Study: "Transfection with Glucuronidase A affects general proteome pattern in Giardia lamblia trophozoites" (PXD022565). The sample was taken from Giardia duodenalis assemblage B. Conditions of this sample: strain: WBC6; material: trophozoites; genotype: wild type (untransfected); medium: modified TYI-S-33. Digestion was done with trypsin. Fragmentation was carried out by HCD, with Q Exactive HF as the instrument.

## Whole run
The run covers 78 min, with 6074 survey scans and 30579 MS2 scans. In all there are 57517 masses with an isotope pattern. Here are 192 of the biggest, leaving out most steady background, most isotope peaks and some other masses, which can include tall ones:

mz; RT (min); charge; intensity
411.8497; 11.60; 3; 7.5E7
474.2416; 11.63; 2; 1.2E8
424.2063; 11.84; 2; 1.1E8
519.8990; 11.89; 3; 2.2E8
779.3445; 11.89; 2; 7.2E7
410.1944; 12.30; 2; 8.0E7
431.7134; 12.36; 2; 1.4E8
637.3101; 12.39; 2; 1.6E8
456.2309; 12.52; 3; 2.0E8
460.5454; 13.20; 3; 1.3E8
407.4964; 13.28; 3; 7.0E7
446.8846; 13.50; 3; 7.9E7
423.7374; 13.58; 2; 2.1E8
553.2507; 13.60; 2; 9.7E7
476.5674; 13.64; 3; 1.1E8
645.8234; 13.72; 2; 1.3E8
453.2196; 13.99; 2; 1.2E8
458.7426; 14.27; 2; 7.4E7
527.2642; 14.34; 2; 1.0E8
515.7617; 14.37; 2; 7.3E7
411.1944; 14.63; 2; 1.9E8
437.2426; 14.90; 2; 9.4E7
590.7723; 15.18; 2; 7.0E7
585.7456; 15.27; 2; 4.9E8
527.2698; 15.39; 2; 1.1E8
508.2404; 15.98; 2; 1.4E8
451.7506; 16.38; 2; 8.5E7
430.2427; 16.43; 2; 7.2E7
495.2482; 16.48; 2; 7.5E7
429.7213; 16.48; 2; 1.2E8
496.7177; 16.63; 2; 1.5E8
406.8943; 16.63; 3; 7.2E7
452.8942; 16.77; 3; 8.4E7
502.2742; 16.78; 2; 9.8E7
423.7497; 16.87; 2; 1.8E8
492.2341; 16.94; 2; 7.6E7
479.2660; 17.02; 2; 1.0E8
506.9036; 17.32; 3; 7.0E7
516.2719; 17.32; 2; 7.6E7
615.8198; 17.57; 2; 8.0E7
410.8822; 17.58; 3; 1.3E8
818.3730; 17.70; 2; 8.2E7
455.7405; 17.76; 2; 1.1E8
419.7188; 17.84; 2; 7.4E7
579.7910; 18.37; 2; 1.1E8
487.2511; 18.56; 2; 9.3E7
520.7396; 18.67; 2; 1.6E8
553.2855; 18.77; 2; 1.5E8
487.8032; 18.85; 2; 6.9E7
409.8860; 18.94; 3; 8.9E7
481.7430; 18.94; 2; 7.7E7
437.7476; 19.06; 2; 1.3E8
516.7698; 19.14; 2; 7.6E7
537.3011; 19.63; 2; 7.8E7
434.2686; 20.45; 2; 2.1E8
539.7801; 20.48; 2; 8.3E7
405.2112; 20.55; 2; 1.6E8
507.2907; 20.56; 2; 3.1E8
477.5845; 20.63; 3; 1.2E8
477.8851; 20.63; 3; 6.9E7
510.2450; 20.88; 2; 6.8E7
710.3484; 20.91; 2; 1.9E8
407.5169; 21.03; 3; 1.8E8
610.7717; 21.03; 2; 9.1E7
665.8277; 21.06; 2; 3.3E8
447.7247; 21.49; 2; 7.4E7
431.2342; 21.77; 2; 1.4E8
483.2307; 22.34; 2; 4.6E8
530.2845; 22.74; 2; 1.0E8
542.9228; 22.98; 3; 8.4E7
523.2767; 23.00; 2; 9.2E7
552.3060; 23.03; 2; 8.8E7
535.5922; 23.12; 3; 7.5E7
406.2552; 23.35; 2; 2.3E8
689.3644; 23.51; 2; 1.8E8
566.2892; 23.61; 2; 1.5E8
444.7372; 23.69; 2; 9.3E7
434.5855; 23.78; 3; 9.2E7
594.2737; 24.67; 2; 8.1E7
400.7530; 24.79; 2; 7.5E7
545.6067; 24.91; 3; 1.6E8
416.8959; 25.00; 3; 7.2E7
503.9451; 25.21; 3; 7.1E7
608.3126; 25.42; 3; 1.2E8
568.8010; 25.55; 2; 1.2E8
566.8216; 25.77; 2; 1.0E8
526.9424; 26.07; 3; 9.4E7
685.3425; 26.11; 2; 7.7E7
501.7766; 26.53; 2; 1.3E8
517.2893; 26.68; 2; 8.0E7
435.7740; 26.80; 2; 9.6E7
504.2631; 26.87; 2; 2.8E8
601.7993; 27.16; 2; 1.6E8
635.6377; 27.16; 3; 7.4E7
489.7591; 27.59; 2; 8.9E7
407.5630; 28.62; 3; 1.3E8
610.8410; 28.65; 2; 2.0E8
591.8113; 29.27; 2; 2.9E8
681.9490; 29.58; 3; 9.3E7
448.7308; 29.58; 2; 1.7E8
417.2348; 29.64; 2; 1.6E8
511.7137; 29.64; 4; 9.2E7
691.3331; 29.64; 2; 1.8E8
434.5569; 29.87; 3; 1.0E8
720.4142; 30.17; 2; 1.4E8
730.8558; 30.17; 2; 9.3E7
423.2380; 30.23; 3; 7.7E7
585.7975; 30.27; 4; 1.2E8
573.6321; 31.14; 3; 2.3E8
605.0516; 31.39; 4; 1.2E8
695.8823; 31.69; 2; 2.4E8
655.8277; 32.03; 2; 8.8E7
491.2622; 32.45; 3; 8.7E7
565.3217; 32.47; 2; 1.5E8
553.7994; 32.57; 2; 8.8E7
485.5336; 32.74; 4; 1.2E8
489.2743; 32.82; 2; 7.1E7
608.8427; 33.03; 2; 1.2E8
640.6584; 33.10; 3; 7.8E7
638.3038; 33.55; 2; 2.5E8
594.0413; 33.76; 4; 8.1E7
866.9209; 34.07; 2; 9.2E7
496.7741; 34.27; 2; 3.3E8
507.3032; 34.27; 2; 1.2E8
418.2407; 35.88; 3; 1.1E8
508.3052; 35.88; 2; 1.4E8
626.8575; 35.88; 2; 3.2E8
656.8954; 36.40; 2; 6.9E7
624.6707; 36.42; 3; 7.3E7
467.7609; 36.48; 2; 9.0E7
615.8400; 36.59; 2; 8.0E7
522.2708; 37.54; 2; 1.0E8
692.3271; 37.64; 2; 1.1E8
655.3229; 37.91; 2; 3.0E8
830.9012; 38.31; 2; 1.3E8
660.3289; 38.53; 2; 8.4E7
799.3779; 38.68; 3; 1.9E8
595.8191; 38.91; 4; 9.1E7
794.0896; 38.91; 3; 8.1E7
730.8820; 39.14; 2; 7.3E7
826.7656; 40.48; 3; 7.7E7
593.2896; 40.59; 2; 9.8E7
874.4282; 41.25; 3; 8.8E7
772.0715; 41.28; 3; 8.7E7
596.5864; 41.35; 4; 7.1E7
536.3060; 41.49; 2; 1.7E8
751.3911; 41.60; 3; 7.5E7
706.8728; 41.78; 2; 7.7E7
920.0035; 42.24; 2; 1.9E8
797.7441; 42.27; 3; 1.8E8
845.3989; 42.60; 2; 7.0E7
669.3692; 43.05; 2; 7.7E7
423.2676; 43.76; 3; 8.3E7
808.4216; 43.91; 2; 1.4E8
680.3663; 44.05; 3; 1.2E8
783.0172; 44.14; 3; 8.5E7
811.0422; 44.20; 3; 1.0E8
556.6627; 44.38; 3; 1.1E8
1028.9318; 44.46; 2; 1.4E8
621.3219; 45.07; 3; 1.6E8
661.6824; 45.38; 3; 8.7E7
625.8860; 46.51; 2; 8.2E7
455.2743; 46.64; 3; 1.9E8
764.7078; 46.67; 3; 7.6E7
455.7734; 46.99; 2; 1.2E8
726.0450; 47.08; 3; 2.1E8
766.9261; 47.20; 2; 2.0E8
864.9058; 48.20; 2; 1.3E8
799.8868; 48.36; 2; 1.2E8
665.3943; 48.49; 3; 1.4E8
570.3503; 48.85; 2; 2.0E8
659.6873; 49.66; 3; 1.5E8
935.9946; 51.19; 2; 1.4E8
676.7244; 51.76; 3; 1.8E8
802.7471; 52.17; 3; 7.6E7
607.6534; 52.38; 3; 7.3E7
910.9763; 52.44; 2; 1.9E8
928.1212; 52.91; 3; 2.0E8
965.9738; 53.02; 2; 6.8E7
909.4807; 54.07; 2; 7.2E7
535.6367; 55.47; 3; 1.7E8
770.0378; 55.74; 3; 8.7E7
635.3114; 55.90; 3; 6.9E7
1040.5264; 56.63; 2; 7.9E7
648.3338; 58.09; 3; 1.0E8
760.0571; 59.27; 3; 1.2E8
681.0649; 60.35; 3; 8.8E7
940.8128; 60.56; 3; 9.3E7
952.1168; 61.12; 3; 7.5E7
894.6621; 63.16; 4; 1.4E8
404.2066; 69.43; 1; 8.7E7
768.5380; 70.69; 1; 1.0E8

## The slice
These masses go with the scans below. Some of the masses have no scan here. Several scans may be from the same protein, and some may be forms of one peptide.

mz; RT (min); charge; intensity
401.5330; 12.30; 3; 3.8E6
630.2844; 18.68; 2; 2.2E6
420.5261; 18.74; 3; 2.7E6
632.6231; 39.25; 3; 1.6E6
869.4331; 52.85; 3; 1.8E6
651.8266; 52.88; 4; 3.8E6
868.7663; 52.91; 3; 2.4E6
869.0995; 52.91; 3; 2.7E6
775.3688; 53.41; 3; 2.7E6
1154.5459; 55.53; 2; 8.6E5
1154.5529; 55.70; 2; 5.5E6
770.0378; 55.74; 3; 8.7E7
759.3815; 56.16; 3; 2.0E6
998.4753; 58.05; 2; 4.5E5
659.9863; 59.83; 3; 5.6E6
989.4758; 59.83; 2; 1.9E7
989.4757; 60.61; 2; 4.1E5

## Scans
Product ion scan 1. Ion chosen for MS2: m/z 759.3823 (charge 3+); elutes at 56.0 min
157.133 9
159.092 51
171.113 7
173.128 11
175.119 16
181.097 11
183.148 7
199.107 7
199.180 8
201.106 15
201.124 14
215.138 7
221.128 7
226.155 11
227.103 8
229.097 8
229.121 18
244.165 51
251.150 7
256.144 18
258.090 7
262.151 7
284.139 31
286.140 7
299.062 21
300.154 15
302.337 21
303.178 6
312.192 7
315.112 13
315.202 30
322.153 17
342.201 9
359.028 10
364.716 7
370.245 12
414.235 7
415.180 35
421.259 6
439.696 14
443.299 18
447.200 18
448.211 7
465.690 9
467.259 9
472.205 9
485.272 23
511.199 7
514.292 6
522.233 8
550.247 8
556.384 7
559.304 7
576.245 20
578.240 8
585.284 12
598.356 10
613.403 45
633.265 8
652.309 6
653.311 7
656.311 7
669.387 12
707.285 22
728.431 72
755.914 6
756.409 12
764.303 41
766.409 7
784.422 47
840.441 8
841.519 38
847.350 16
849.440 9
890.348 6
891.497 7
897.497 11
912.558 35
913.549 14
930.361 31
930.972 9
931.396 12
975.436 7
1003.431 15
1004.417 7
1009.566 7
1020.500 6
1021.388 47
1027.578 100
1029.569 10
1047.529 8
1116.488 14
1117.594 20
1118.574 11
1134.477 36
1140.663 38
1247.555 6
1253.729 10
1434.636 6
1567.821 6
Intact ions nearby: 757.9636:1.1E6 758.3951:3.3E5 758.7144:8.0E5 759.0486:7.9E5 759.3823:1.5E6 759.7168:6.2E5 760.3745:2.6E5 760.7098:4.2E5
Top hit: MPWYEGPC[+57.0215]LIDAIDGLKAPK picked at isotope +2 (confident, 98%)
Peak labels:
159.092	immonium W
171.113	internal GL
201.106	a2
226.155	y2-H2O
229.097	b2
244.165	y2
256.144	internal PW-CO
258.090	internal PC[+57.0215]
284.139	internal PW
286.140	internal IDG
300.154	internal IDA
315.112	internal GPC[+57.0215]
315.202	y3
342.201	internal LID
364.716	y7^2
370.245	internal GLKA
414.235	internal DGLK
415.180	b3
421.259	y8^2
443.299	y4
447.200	internal PWY
514.292	y10^2
550.247	a4
556.384	y5
576.245	internal PWYE
578.240	b4
613.403	y6
633.265	internal PWYEG
707.285	b5
728.431	y7
755.914	y14^2
764.303	b6
784.422	y15^2
840.441	y16-NH3^2
841.519	y8
912.558	y9
1009.566	y10-H2O
1021.388	b8
1027.578	y10
1134.477	b9
1140.663	y11
1247.555	b10
1253.729	y12
1567.821	y15

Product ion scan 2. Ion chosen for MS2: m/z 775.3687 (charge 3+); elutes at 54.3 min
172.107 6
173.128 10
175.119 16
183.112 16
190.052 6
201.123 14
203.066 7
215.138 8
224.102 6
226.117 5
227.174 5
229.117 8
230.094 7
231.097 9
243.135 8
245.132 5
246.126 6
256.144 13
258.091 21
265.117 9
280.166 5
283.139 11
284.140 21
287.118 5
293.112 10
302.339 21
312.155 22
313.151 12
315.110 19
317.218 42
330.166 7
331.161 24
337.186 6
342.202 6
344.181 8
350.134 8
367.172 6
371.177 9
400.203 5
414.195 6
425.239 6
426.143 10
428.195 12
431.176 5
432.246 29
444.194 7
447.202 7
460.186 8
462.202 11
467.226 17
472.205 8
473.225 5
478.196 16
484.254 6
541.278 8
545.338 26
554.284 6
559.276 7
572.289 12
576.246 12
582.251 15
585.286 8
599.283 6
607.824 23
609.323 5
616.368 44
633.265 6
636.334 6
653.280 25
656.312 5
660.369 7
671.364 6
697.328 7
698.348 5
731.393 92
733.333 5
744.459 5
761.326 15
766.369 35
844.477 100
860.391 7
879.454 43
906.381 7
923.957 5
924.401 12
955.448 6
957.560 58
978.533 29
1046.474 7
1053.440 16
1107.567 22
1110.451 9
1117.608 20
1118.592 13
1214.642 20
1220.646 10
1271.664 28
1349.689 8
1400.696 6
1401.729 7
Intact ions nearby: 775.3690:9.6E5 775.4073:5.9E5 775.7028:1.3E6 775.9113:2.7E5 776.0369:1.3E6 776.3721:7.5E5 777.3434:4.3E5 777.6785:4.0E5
Top hit: SDKM[+15.9949]PWYEGPC[+57.0215]LIDAIDGLK (confident, 99%)
Peak labels:
201.123	internal ID-CO
203.066	b2
227.174	internal LI
229.117	internal ID
230.094	internal PC[+57.0215]-CO
256.144	internal PW-CO
258.091	internal PC[+57.0215]
265.117	internal YE-CO
284.140	internal PW
293.112	internal YE
313.151	b3-H2O
315.110	internal GPC[+57.0215]
317.218	y3
331.161	b3
342.202	internal LID
350.134	internal YEG
371.177	internal PC[+57.0215]L
414.195	b4-CH4SO
428.195	internal GPC[+57.0215]L
431.176	internal M[+15.9949]PW
432.246	y4
447.202	internal PWY
460.186	b4-H2O
478.196	b4
576.246	internal PWYE
599.283	internal PC[+57.0215]LID
607.824	y11^2
616.368	y6
633.265	internal PWYEG
636.334	y12^2
697.328	b6-CH4SO
731.393	y7
733.333	a6
761.326	b6
844.477	y8
860.391	b7-CH4SO
906.381	b7-H2O
923.957	y16^2
924.401	b7
957.560	y9
1053.440	b8
1110.451	b9
1214.642	y11
1271.664	y12
1400.696	y13

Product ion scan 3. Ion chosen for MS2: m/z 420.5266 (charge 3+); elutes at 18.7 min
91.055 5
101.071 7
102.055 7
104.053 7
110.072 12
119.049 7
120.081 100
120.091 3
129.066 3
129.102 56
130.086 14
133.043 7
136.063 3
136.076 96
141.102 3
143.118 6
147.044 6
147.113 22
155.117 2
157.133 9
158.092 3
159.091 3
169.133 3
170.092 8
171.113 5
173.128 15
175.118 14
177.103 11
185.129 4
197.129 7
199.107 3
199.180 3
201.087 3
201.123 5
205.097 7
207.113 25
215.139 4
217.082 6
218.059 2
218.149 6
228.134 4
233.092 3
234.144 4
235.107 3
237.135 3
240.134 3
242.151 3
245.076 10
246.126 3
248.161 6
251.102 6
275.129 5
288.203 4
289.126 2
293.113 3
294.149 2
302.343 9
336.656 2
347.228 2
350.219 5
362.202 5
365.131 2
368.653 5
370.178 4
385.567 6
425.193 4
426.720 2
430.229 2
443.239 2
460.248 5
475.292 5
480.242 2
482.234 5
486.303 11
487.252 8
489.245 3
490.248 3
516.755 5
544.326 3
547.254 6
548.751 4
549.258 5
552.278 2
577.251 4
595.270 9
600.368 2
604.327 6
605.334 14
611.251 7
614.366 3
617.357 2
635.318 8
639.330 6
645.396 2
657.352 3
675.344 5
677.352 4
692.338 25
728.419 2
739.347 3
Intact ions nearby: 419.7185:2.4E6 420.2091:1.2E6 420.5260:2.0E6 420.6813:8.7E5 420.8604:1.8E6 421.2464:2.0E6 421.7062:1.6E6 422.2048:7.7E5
Top hit: YDEIKGEMM[+15.9949]K (probable, 90%); else YDEIKGEM[+15.9949]MK (unlikely, 10%)
Same sequence; the site is what is uncertain.
Peak labels, assuming the first:
102.055	immonium E
104.053	immonium M
129.102	y1-H2O
130.086	y1-NH3
136.076	immonium Y
147.113	y1
251.102	a2
294.149	y2
370.178	y6^2
425.193	y3
426.720	y7^2
482.234	y8-H2O^2
516.755	y9-CH4SO^2
547.254	y5-CH4SO
548.751	y9^2
549.258	y9^2 13C
611.251	y5
739.347	y6

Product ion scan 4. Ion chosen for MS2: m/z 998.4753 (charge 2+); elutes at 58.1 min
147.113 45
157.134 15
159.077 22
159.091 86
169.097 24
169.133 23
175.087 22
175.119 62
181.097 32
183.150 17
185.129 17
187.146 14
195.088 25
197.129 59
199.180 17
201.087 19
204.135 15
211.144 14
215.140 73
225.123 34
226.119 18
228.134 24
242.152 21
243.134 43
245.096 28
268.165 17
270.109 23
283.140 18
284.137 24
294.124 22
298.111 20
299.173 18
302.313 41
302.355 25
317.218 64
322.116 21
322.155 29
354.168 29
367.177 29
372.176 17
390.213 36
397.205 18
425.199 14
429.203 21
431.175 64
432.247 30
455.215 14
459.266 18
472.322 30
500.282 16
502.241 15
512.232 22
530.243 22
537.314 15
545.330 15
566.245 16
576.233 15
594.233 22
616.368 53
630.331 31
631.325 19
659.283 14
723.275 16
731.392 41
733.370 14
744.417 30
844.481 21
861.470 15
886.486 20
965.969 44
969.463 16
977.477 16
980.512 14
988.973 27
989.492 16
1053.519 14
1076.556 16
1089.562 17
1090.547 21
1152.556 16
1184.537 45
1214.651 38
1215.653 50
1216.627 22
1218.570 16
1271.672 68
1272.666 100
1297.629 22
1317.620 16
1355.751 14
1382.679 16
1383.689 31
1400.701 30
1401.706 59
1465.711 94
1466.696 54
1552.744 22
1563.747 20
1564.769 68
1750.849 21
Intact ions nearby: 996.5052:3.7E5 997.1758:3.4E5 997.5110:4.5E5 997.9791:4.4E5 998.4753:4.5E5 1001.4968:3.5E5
Top hit: M[+15.9949]PWYEGPC[+57.0215]LIDAIDGLK picked at isotope +2 (confident, 99%)
Peak labels:
147.113	y1
159.091	immonium W
181.097	b2-CH4SO
245.096	b2
317.218	y3
367.177	b3-CH4SO
431.175	b3
432.247	y4
530.243	b4-CH4SO
545.330	y5
566.245	a4
576.233	b4-H2O
594.233	b4
616.368	y6
659.283	b5-CH4SO
723.275	b5
731.392	y7
844.481	y8
988.973	precursor-NH3^2
1214.651	y11
1215.653	y11 13C
1271.672	y12
1272.666	y12 13C
1382.679	y13-H2O
1383.689	y13-NH3
1400.701	y13
1401.706	y13 13C
1563.747	y14

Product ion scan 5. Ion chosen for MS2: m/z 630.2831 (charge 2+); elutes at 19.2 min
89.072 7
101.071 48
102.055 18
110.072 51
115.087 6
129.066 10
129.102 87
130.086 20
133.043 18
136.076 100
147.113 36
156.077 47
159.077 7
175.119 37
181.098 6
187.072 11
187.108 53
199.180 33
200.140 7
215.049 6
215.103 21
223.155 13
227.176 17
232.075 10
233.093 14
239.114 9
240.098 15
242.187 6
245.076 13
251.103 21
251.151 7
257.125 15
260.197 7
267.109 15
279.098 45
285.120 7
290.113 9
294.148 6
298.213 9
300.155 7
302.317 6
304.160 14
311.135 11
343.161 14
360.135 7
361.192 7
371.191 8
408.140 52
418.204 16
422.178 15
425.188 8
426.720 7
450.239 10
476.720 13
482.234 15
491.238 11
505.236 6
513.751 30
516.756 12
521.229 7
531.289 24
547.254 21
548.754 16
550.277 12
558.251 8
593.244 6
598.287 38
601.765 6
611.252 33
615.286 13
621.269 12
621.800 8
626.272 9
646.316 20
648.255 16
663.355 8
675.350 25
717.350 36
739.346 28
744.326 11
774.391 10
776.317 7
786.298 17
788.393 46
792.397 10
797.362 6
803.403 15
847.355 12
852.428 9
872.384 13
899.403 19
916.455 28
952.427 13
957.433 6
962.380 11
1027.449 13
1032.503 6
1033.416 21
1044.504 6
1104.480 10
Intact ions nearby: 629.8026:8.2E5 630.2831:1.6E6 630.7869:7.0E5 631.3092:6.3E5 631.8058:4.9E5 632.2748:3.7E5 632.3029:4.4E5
Same neutral mass as scan 3, at another charge and at about the same time. Recurring here: that scan's y1, y2, y3, y5, y6, y7^2 and y9^2.
Top hit: YDEIKGEMM[+15.9949]K (probable, 90%); else YDEIKGEM[+15.9949]MK (unlikely, 10%)
Same sequence; the site is what is uncertain.
Peak labels, assuming the first:
102.055	immonium E
129.102	y1-H2O
130.086	y1-NH3
136.076	immonium Y
147.113	y1
251.103	a2
279.098	b2
294.148	y2
361.192	y3-CH4SO
408.140	b3
418.204	y7-NH3^2
425.188	y3
426.720	y7^2
482.234	y8-H2O^2
491.238	y8^2
516.756	y9-CH4SO^2
521.229	b4
547.254	y5-CH4SO
548.754	y9^2
593.244	y5-H2O
598.287	precursor-CH4SO^2
611.252	y5
675.350	y6-CH4SO
739.346	y6
852.428	y7
1032.503	y9-CH4SO

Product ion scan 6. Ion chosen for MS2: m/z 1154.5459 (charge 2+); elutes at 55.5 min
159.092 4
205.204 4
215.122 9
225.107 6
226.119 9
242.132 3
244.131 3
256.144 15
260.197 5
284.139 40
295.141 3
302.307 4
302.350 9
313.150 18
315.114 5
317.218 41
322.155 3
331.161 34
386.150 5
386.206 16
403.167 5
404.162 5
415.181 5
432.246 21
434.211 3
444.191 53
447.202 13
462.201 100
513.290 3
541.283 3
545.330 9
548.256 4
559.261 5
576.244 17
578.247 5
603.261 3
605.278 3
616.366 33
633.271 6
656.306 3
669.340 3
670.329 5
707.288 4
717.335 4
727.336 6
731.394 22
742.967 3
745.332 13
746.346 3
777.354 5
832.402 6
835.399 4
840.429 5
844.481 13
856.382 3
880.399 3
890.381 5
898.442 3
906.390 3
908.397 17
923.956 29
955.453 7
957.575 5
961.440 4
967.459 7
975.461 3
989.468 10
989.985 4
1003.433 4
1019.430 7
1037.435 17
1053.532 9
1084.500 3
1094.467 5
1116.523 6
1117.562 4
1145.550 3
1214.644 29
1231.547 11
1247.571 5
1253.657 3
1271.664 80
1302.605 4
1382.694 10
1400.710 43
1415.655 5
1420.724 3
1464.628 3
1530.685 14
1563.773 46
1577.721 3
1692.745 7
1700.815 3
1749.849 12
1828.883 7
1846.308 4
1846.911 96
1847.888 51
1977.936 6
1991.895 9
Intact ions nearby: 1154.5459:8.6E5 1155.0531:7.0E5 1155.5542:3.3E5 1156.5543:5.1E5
Relative to scan 2, this peptide measures about 16.01 Da lighter. Shared peaks include scan 2's y6, y7, y8, y9, y11, y12, y13 and y16^2. Moved by the same mass: scan 2's b6 to 745.332, b7 to 908.397, b8 to 1037.435, b9 to 1094.467.
Top hit: SDKMPWYEGPC[+57.0215]LIDAIDGLK (probable, 90%)
Peak labels:
159.092	immonium W
244.131	internal DK
256.144	internal PW-CO
260.197	y2
284.139	internal PW
313.150	b3-H2O
315.114	internal GPC[+57.0215]
317.218	y3
331.161	b3
415.181	internal MPW
432.246	y4
444.191	b4-H2O
447.202	internal PWY
462.201	b4
545.330	y5
559.261	b5
576.244	internal PWYE
578.247	internal MPWY
616.366	y6
633.271	internal PWYEG
717.335	a6
731.394	y7
745.332	b6
844.481	y8
880.399	a7
890.381	b7-H2O
908.397	b7
923.956	y16^2
957.575	y9
989.468	y17^2
1019.430	b8-H2O
1037.435	b8
1053.532	y18^2
1094.467	b9
1145.550	precursor-H2O^2
1214.644	y11
1253.657	y12-H2O
1271.664	y12
1382.694	y13-H2O
1400.710	y13
1464.628	b12
1563.773	y14
1577.721	b13
1692.745	b14
1749.849	y15
1828.883	y16-H2O
1846.911	y16
1977.936	y17
1991.895	b17

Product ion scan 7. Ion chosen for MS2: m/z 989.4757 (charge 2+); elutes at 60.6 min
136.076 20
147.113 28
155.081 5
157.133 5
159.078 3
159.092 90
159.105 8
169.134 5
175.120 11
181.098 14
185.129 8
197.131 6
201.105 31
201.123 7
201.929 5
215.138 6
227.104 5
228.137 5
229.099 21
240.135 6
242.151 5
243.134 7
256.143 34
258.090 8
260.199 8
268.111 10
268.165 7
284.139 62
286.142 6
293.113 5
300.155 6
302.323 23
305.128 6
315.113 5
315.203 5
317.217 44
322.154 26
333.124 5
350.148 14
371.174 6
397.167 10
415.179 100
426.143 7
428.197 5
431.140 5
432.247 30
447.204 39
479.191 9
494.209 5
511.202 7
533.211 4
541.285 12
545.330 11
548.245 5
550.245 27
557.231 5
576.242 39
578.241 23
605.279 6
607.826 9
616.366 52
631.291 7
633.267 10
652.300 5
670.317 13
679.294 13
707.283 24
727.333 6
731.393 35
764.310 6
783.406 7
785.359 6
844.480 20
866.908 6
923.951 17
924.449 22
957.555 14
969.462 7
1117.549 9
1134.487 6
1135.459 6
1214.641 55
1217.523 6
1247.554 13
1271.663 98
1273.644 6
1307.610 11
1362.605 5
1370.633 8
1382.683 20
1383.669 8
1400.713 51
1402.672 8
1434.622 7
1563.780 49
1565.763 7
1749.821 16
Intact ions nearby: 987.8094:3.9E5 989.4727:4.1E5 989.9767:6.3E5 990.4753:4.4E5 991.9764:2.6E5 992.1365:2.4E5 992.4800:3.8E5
Compared with scan 6, this peptide measures about 330.14 Da lighter. Recurring here: that scan's y8, y9, y11, y12, y13, y14, y15 and y16^2. Shifted by that mass: scan 6's b8 to 707.283 (b5 here), b9 to 764.310 (b6 here), b12 to 1134.487 (b9 here), b13 to 1247.554 (b10 here), b14 to 1362.605 (b11 here).
Top hit: MPWYEGPC[+57.0215]LIDAIDGLK (confident, 99%)
Peak labels:
136.076	immonium Y
147.113	y1
155.081	internal GP
157.133	internal AI-CO
159.092	immonium W
185.129	internal AI
201.105	a2
229.099	b2
256.143	internal PW-CO
258.090	internal PC[+57.0215]
260.199	y2
284.139	internal PW
286.142	internal IDG
293.113	internal YE
300.155	internal IDA
315.113	internal GPC[+57.0215]
317.217	y3
322.154	internal WY-CO
350.148	internal WY
371.174	internal PC[+57.0215]L
397.167	b3-H2O
415.179	b3
428.197	internal GPC[+57.0215]L
432.247	y4
447.204	internal PWY
479.191	internal WYE
545.330	y5
550.245	a4
576.242	internal PWYE
578.241	b4
607.826	y11^2
616.366	y6
633.267	internal PWYEG
679.294	a5
707.283	b5
731.393	y7
764.310	b6
844.480	y8
866.908	y15-NH3^2
923.951	y16^2
924.449	y16^2 13C
957.555	y9
1134.487	b9
1214.641	y11
1247.554	b10
1271.663	y12
1362.605	b11
1382.683	y13-H2O
1383.669	y13-NH3
1400.713	y13
1563.780	y14
1749.821	y15

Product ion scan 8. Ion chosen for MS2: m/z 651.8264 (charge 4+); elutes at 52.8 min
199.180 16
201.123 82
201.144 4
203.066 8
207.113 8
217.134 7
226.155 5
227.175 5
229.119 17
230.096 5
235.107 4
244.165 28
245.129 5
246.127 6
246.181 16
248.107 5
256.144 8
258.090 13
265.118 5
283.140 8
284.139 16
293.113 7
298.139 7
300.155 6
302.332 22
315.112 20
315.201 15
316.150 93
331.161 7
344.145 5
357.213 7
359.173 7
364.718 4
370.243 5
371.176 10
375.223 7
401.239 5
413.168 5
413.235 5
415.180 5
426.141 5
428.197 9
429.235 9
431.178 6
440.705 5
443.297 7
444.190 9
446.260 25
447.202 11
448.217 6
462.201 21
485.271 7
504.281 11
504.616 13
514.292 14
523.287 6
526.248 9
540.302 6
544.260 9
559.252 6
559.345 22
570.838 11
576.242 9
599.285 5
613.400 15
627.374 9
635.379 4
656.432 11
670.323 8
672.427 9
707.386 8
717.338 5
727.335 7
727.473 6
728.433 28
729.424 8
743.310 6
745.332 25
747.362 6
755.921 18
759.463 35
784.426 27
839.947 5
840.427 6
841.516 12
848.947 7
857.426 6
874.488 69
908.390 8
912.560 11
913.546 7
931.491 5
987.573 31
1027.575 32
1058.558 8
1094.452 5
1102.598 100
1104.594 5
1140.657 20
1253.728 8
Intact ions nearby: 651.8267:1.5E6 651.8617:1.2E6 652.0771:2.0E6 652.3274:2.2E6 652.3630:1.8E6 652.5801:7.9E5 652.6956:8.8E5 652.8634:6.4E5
Relative to scan 6, the neutral mass is about 296.20 Da heavier. Recurring here: that scan's b3, b4, b5, b6, b7 and b9. Shifted by that mass: scan 6's y4 to 728.433 (y7 here), y5 to 841.516 (y8 here), y7 to 1027.575 (y10 here), y8 to 1140.657 (y11 here).
Top hit: SDKMPWYEGPC[+57.0215]LIDAIDGLKAPK (confident, 99%)
Peak labels:
203.066	b2
226.155	y2-H2O
244.165	y2
300.155	internal IDA
315.112	internal GPC[+57.0215]
315.201	y3
331.161	b3
364.718	y7^2
370.243	internal GLKA
371.176	internal PC[+57.0215]L
413.235	internal LIDA
415.180	internal MPW
428.197	internal GPC[+57.0215]L
443.297	y4
444.190	b4-H2O
447.202	internal PWY
462.201	b4
504.281	y14^3
504.616	y14^3 13C
514.292	y10^2
523.287	y15^3
559.252	b5
570.838	y11^2
576.242	internal PWYE
599.285	internal PC[+57.0215]LID
613.400	y6
627.374	y12^2
670.323	internal PC[+57.0215]LIDA
707.386	y13^2
717.338	a6
728.433	y7
745.332	b6
755.921	y14^2
784.426	y15^2
839.947	y16-H2O^2
840.427	y16-NH3^2
841.516	y8
848.947	y16^2
908.390	b7
1027.575	y10
1094.452	b9
1140.657	y11

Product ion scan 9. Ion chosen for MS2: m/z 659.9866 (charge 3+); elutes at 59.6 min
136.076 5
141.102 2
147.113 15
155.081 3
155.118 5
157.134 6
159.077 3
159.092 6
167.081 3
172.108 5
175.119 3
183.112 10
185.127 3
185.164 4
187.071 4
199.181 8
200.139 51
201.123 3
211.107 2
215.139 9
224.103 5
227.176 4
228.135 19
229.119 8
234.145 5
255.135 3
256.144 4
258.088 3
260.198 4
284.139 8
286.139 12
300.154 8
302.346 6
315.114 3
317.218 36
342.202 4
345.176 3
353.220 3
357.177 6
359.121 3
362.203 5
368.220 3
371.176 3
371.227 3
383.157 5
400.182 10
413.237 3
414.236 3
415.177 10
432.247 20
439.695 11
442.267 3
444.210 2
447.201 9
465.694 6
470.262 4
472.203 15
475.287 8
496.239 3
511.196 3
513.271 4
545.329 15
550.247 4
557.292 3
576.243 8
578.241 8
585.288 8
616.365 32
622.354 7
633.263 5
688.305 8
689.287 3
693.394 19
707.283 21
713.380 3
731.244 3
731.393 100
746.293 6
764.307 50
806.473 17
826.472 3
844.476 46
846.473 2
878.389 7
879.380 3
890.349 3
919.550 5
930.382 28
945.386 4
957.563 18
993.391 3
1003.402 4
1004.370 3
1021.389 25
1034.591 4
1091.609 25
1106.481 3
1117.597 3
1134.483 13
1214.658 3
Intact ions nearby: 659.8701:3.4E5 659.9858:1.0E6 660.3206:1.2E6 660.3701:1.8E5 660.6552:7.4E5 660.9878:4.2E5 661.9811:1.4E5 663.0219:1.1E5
Same neutral mass as scan 7, at another charge. Shared peaks include that scan's y3, y4, y5, y6, y7, y8, y9 and y11.
Top hit: MPWYEGPC[+57.0215]LIDAIDGLK (confident, 99%)
Peak labels:
136.076	immonium Y
147.113	y1
155.081	internal GP
157.134	internal AI-CO
159.077	internal EG-CO
159.092	immonium W
185.127	internal AI
187.071	internal EG
199.181	internal LI-CO
201.123	internal ID-CO
227.176	internal LI
229.119	internal ID
256.144	internal PW-CO
258.088	internal PC[+57.0215]
260.198	y2
284.139	internal PW
286.139	internal IDG
300.154	internal IDA
315.114	internal GPC[+57.0215]
317.218	y3
342.202	internal LID
357.177	internal AIDG
371.176	internal PC[+57.0215]L
413.237	internal LIDA
414.236	y4-H2O
415.177	b3
432.247	y4
447.201	internal PWY
545.329	y5
550.247	a4
576.243	internal PWYE
578.241	b4
616.365	y6
633.263	internal PWYEG
707.283	b5
713.380	y7-H2O
731.393	y7
746.293	b6-H2O
764.307	b6
826.472	y8-H2O
844.476	y8
957.563	y9
993.391	a8
1021.389	b8
1106.481	a9
1117.597	y10
1134.483	b9
1214.658	y11
Probable second peptide in the scan: NLGDIIAFLQSK, 2+, precursor 659.87. Ions: b2 228.135, y2 234.145, y3 362.203, b4 400.182, y4 475.287, y5 622.354, y6 693.394, y7 806.473, y9 1034.591, y10 1091.609

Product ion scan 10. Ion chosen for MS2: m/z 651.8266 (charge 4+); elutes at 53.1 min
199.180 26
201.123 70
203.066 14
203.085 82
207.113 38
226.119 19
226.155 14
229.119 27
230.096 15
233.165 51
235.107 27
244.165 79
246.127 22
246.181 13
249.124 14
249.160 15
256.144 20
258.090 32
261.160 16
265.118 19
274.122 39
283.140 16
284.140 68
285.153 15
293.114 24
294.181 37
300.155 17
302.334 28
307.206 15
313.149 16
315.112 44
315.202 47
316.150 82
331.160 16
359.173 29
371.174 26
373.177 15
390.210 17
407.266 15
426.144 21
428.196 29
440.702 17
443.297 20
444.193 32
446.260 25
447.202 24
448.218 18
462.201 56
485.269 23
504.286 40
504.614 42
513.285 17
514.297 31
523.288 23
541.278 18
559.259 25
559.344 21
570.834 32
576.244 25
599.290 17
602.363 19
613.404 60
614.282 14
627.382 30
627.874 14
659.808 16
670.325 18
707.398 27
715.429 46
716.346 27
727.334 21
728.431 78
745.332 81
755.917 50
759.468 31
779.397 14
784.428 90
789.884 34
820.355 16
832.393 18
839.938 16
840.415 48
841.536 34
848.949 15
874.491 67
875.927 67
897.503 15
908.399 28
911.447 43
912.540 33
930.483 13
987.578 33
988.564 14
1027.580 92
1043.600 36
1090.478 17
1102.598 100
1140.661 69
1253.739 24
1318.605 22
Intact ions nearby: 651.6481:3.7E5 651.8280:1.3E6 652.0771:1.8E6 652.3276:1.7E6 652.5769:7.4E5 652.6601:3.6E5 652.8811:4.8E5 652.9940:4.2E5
Same precursor as scan 8 and at about the same time. The peaks in common include that scan's y11^2, y12^2, y13^2, y14^2, y14^3, y15^2, y15^3 and y16^2.
Top hit: SDKMPWYEGPC[+57.0215]LIDAIDGLKAPK (confident, 99%)
Peak labels:
203.066	b2
226.155	y2-H2O
244.165	y2
300.155	internal IDA
307.206	y6^2
313.149	b3-H2O
315.112	internal GPC[+57.0215]
315.202	y3
331.160	b3
371.174	internal PC[+57.0215]L
428.196	internal GPC[+57.0215]L
443.297	y4
444.193	b4-H2O
447.202	internal PWY
462.201	b4
504.286	y14^3
514.297	y10^2
523.288	y15^3
559.259	b5
570.834	y11^2
576.244	internal PWYE
599.290	internal PC[+57.0215]LID
613.404	y6
627.382	y12^2
670.325	internal PC[+57.0215]LIDA
707.398	y13^2
728.431	y7
745.332	b6
755.917	y14^2
784.428	y15^2
839.938	y16-H2O^2
848.949	y16^2
908.399	b7
912.540	y9
930.483	y17^2
1027.580	y10
1140.661	y11
1253.739	y12

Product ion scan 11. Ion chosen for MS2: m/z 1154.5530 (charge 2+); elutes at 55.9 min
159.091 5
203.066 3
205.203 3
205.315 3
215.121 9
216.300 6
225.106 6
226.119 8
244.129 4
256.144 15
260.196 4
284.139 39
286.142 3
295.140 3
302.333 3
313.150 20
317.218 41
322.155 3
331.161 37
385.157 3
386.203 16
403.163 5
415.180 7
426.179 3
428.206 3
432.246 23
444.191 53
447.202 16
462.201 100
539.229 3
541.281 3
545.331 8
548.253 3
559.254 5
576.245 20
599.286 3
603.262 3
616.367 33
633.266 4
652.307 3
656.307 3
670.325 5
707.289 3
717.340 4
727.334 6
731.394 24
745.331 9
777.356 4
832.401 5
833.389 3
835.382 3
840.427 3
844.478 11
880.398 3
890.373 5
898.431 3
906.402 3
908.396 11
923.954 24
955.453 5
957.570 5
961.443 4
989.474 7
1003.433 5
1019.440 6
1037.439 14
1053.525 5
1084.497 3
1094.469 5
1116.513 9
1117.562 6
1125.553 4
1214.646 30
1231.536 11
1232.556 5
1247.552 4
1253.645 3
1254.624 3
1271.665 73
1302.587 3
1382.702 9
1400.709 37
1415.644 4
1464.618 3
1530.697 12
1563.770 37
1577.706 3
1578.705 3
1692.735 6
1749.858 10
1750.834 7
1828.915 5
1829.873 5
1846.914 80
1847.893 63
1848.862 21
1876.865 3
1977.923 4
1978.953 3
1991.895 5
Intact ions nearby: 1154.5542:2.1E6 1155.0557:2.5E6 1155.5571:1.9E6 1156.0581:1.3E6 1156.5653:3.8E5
The same precursor as scan 6 and at about the same time. Shared peaks include scan 6's y13, y14, y15, y16, y16^2, y17, y17^2 and y18^2.
Top hit: SDKMPWYEGPC[+57.0215]LIDAIDGLK (confident, 99%)
Peak labels:
159.091	immonium W
203.066	b2
244.129	internal DK
256.144	internal PW-CO
260.196	y2
284.139	internal PW
286.142	internal IDG
313.150	b3-H2O
317.218	y3
331.161	b3
415.180	internal MPW
432.246	y4
444.191	b4-H2O
447.202	internal PWY
462.201	b4
545.331	y5
559.254	b5
576.245	internal PWYE
599.286	internal PC[+57.0215]LID
616.367	y6
633.266	internal PWYEG
670.325	internal PC[+57.0215]LIDA
717.340	a6
731.394	y7
745.331	b6
844.478	y8
880.398	a7
908.396	b7
923.954	y16^2
957.570	y9
989.474	y17^2
1037.439	b8
1053.525	y18^2
1094.469	b9
1214.646	y11
1253.645	y12-H2O
1271.665	y12
1382.702	y13-H2O
1400.709	y13
1464.618	b12
1563.770	y14
1577.706	b13
1578.705	b13 13C
1692.735	b14
1749.858	y15
1829.873	y16-NH3
1846.914	y16
1848.862	a16
1876.865	b16
1977.923	y17
1991.895	b17

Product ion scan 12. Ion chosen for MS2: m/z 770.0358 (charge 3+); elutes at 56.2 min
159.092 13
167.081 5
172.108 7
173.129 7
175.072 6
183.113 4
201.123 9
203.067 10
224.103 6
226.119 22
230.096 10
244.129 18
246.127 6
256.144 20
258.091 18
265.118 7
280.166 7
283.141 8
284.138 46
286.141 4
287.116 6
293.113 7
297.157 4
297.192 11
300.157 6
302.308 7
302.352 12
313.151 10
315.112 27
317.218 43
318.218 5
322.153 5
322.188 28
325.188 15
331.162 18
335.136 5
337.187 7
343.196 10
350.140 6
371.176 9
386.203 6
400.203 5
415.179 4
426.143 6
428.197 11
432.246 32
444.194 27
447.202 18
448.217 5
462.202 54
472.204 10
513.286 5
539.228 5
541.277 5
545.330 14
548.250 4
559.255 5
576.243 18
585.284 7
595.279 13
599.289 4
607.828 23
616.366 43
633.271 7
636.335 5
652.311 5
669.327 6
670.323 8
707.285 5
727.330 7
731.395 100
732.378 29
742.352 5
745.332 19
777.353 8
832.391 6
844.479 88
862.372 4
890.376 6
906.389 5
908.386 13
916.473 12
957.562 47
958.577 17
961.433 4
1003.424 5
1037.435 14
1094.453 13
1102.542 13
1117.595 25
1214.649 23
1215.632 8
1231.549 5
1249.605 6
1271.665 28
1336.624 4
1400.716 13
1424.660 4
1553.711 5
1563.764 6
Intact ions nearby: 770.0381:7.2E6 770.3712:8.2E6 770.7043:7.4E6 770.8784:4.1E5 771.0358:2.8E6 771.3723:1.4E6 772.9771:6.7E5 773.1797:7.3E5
The same neutral mass as scan 11, at another charge and at about the same time. Recurring here: that scan's y6, y7, y8, y9, y11, y12, y13 and y14.
Top hit: SDKMPWYEGPC[+57.0215]LIDAIDGLK (confident, 99%)
Peak labels:
159.092	immonium W
175.072	a2
203.067	b2
230.096	internal PC[+57.0215]-CO
244.129	internal DK
256.144	internal PW-CO
258.091	internal PC[+57.0215]
265.118	internal YE-CO
284.138	internal PW
286.141	internal IDG
293.113	internal YE
300.157	internal IDA
313.151	b3-H2O
315.112	internal GPC[+57.0215]
317.218	y3
331.162	b3
371.176	internal PC[+57.0215]L
415.179	internal MPW
428.197	internal GPC[+57.0215]L
432.246	y4
444.194	b4-H2O
447.202	internal PWY
462.202	b4
539.228	b9-NH3^2
545.330	y5
559.255	b5
576.243	internal PWYE
599.289	internal PC[+57.0215]LID
607.828	y11^2
616.366	y6
633.271	internal PWYEG
636.335	y12^2
670.323	internal PC[+57.0215]LIDA
727.330	b6-H2O
731.395	y7
745.332	b6
844.479	y8
890.376	b7-H2O
957.562	y9
1037.435	b8
1094.453	b9
1117.595	y10
1214.649	y11
1271.665	y12
1400.716	y13
1563.764	y14

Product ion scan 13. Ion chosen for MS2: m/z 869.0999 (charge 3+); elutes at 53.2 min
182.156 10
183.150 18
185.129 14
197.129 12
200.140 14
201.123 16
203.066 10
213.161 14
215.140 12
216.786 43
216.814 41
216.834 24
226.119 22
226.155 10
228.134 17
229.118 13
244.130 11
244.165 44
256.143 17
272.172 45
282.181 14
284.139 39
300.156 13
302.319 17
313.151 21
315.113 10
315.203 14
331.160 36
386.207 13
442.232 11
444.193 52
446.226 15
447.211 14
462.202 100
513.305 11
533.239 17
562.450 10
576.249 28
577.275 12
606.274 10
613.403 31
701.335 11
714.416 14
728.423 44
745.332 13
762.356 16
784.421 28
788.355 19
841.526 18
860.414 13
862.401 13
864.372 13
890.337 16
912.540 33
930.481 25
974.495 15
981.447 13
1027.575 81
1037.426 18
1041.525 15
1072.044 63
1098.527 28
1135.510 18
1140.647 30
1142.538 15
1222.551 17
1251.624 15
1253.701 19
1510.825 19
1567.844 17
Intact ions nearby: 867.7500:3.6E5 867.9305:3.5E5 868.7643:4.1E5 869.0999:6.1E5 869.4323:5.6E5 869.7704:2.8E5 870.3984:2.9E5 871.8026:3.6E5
Top hit: SDKMPWYEGPC[+57.0215]LIDAIDGLKAPK picked at isotope +1 (confident, 99%)
Peak labels:
185.129	internal AI
200.140	internal KA
201.123	internal ID-CO
203.066	b2
226.155	y2-H2O
229.118	internal ID
244.130	internal DK
244.165	y2
256.143	internal PW-CO
284.139	internal PW
300.156	internal IDA
313.151	b3-H2O
315.113	internal GPC[+57.0215]
315.203	y3
331.160	b3
444.193	b4-H2O
462.202	b4
613.403	y6
728.423	y7
745.332	b6
784.421	y15^2
912.540	y9
930.481	y17^2
1027.575	y10
1037.426	b8
1072.044	y19^2
1140.647	y11
1510.825	y14
1567.844	y15

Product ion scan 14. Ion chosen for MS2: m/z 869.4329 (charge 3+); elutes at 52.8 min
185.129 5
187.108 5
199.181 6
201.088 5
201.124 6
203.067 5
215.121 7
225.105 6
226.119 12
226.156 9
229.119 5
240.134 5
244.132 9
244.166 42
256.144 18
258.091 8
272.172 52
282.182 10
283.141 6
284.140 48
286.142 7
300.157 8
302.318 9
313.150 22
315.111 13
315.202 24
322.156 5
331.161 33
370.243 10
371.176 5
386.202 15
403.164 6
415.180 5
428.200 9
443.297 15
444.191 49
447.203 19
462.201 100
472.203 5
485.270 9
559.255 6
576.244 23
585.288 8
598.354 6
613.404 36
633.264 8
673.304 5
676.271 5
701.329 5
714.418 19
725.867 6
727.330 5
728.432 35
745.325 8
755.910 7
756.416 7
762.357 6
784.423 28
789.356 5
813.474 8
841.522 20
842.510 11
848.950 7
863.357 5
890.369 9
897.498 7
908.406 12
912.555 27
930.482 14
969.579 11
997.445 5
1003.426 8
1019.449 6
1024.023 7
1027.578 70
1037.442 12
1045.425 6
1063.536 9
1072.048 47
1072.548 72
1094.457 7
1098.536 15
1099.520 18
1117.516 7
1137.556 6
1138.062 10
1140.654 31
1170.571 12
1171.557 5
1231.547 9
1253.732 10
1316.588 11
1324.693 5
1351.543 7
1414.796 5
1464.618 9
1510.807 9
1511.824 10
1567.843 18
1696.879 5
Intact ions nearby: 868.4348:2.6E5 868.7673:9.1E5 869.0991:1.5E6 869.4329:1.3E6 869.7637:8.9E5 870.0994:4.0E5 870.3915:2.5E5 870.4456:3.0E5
Top hit: SDKMPWYEGPC[+57.0215]LIDAIDGLKAPK picked at isotope +2 (confident, 99%)
Peak labels:
185.129	internal AI
201.124	internal ID-CO
203.067	b2
226.156	y2-H2O
229.119	internal ID
244.166	y2
256.144	internal PW-CO
258.091	internal PC[+57.0215]
284.140	internal PW
286.142	internal IDG
300.157	internal IDA
313.150	b3-H2O
315.111	internal GPC[+57.0215]
315.202	y3
331.161	b3
370.243	internal GLKA
371.176	internal PC[+57.0215]L
415.180	internal MPW
443.297	y4
444.191	b4-H2O
447.203	internal PWY
462.201	b4
559.255	b5
576.244	internal PWYE
613.404	y6
633.264	internal PWYEG
676.271	b11^2
727.330	b6-H2O
728.432	y7
745.325	b6
755.910	y14^2
756.416	y14^2 13C
784.423	y15^2
789.356	b13^2
841.522	y8
848.950	y16^2
890.369	b7-H2O
908.406	b7
912.555	y9
930.482	y17^2
1019.449	b8-H2O
1027.578	y10
1037.442	b8
1063.536	y19-NH3^2
1072.048	y19^2
1072.548	y19^2 13C
1094.457	b9
1137.556	y20^2
1138.062	y20^2 13C
1140.654	y11
1253.732	y12
1351.543	b11
1464.618	b12
1510.807	y14
1567.843	y15
1696.879	y16

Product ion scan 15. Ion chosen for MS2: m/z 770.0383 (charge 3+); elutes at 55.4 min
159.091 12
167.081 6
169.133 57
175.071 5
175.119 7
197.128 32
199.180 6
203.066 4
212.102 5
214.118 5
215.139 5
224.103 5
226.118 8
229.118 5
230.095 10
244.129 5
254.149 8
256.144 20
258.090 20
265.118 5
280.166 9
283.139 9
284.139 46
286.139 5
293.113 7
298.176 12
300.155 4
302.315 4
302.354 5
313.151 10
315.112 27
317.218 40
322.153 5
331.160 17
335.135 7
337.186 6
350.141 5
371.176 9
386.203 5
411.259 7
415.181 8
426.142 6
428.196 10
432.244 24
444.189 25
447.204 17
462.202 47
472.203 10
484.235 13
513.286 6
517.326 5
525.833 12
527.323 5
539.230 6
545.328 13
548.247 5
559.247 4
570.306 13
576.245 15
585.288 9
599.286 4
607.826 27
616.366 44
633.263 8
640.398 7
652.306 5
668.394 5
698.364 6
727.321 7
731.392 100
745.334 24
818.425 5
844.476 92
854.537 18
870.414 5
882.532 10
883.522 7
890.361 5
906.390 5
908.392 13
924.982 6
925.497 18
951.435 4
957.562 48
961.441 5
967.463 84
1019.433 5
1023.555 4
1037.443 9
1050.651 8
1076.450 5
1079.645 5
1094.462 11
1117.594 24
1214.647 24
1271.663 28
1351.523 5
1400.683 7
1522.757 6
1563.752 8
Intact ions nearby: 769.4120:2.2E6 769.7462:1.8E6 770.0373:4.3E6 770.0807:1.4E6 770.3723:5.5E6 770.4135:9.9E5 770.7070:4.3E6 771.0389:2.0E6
Same neutral mass as scan 11, at another charge and at about the same time. Shared peaks include that scan's y4, y5, y6, y7, y8, y9, y11 and y12.
Top hit: SDKMPWYEGPC[+57.0215]LIDAIDGLK (confident, 99%)
Peak labels:
159.091	immonium W
175.071	a2
203.066	b2
229.118	internal ID
230.095	internal PC[+57.0215]-CO
244.129	internal DK
256.144	internal PW-CO
258.090	internal PC[+57.0215]
265.118	internal YE-CO
284.139	internal PW
286.139	internal IDG
293.113	internal YE
300.155	internal IDA
313.151	b3-H2O
315.112	internal GPC[+57.0215]
317.218	y3
331.160	b3
371.176	internal PC[+57.0215]L
415.181	internal MPW
428.196	internal GPC[+57.0215]L
432.244	y4
444.189	b4-H2O
447.204	internal PWY
462.202	b4
527.323	y5-H2O
545.328	y5
559.247	b5
576.245	internal PWYE
599.286	internal PC[+57.0215]LID
607.826	y11^2
616.366	y6
633.263	internal PWYEG
727.321	b6-H2O
731.392	y7
745.334	b6
844.476	y8
908.392	b7
957.562	y9
1019.433	b8-H2O
1037.443	b8
1076.450	b9-H2O
1094.462	b9
1117.594	y10
1214.647	y11
1271.663	y12

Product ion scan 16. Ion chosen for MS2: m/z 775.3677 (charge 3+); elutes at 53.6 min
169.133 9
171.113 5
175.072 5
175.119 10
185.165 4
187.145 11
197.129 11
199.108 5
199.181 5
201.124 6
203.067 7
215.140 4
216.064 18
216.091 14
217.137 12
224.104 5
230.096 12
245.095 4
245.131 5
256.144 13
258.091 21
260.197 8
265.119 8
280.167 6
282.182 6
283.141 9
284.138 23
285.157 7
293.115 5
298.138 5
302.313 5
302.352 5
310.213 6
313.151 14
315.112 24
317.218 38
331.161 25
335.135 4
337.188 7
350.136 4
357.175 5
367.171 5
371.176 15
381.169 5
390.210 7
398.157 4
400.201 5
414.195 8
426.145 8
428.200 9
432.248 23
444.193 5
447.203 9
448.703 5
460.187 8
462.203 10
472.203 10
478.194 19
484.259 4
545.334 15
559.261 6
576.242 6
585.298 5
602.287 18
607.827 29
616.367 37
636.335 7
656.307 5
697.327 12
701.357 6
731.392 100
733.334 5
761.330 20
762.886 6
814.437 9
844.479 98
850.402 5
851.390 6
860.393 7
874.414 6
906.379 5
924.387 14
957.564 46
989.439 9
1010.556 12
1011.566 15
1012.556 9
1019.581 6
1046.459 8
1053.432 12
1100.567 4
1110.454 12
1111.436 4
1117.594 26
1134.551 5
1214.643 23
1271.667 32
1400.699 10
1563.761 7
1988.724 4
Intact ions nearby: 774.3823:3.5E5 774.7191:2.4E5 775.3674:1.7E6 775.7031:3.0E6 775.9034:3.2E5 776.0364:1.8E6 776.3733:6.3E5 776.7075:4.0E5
The same precursor as scan 2. Shared peaks include scan 2's y7, y8, y9, y11, y11^2, y12, y12^2 and y13.
Top hit: SDKM[+15.9949]PWYEGPC[+57.0215]LIDAIDGLK (probable, 95%)
Peak labels:
171.113	internal GL
175.072	a2
203.067	b2
230.096	internal PC[+57.0215]-CO
245.095	internal M[+15.9949]P
256.144	internal PW-CO
258.091	internal PC[+57.0215]
260.197	y2
265.119	internal YE-CO
284.138	internal PW
293.115	internal YE
313.151	b3-H2O
315.112	internal GPC[+57.0215]
317.218	y3
331.161	b3
350.136	internal YEG
357.175	internal AIDG
371.176	internal PC[+57.0215]L
381.169	b6^2
414.195	b4-CH4SO
432.248	y4
447.203	internal PWY
460.187	b4-H2O
478.194	b4
484.259	internal PC[+57.0215]LI
545.334	y5
576.242	internal PWYE
607.827	y11^2
616.367	y6
636.335	y12^2
697.327	b6-CH4SO
731.392	y7
733.334	a6
761.330	b6
844.479	y8
860.393	b7-CH4SO
906.379	b7-H2O
924.387	b7
957.564	y9
989.439	b8-CH4SO
1046.459	b9-CH4SO
1053.432	b8
1100.567	y10-NH3
1110.454	b9
1117.594	y10
1214.643	y11
1271.667	y12
1400.699	y13
1563.761	y14

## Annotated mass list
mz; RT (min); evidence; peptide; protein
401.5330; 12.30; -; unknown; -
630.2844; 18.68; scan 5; YDEIKGEMM[+15.9949]K (site uncertain); Elongation factor 1-alpha (A0A132NMZ1)
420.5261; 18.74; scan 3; YDEIKGEMM[+15.9949]K (site uncertain); Elongation factor 1-alpha (A0A132NMZ1)
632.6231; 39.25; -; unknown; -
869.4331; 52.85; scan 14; SDKMPWYEGPC[+57.0215]LIDAIDGLKAPK picked at isotope +2; Elongation factor 1-alpha (A0A132NMZ1)
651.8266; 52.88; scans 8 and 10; SDKMPWYEGPC[+57.0215]LIDAIDGLKAPK; Elongation factor 1-alpha (A0A132NMZ1)
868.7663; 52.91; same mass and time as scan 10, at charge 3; SDKMPWYEGPC[+57.0215]LIDAIDGLKAPK; Elongation factor 1-alpha (A0A132NMZ1)
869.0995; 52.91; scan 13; SDKMPWYEGPC[+57.0215]LIDAIDGLKAPK picked at isotope +1; Elongation factor 1-alpha (A0A132NMZ1)
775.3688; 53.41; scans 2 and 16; SDKM[+15.9949]PWYEGPC[+57.0215]LIDAIDGLK; Elongation factor 1-alpha (A0A132NMZ1)
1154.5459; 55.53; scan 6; SDKMPWYEGPC[+57.0215]LIDAIDGLK; Elongation factor 1-alpha (A0A132NMZ1)
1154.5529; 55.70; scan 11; SDKMPWYEGPC[+57.0215]LIDAIDGLK; Elongation factor 1-alpha (A0A132NMZ1)
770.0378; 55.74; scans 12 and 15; SDKMPWYEGPC[+57.0215]LIDAIDGLK; Elongation factor 1-alpha (A0A132NMZ1)
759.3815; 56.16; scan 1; MPWYEGPC[+57.0215]LIDAIDGLKAPK picked at isotope +2; Elongation factor 1-alpha (A0A132NMZ1)
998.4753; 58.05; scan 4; M[+15.9949]PWYEGPC[+57.0215]LIDAIDGLK picked at isotope +2; Elongation factor 1-alpha (A0A132NMZ1)
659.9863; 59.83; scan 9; MPWYEGPC[+57.0215]LIDAIDGLK; Elongation factor 1-alpha (A0A132NMZ1)
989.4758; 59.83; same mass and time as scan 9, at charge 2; MPWYEGPC[+57.0215]LIDAIDGLK; Elongation factor 1-alpha (A0A132NMZ1)
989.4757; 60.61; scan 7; MPWYEGPC[+57.0215]LIDAIDGLK; Elongation factor 1-alpha (A0A132NMZ1)

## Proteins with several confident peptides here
- Scans 1, 2, 3, 4, 5, 6, 7, 8, 9, 10, 11, 12, 13, 14, 15 and 16: 5 peptides of Elongation factor 1-alpha (QR46_4633, A0A132NMZ1). These scans cover residues 167-176 and 206-228 of its 459 residues.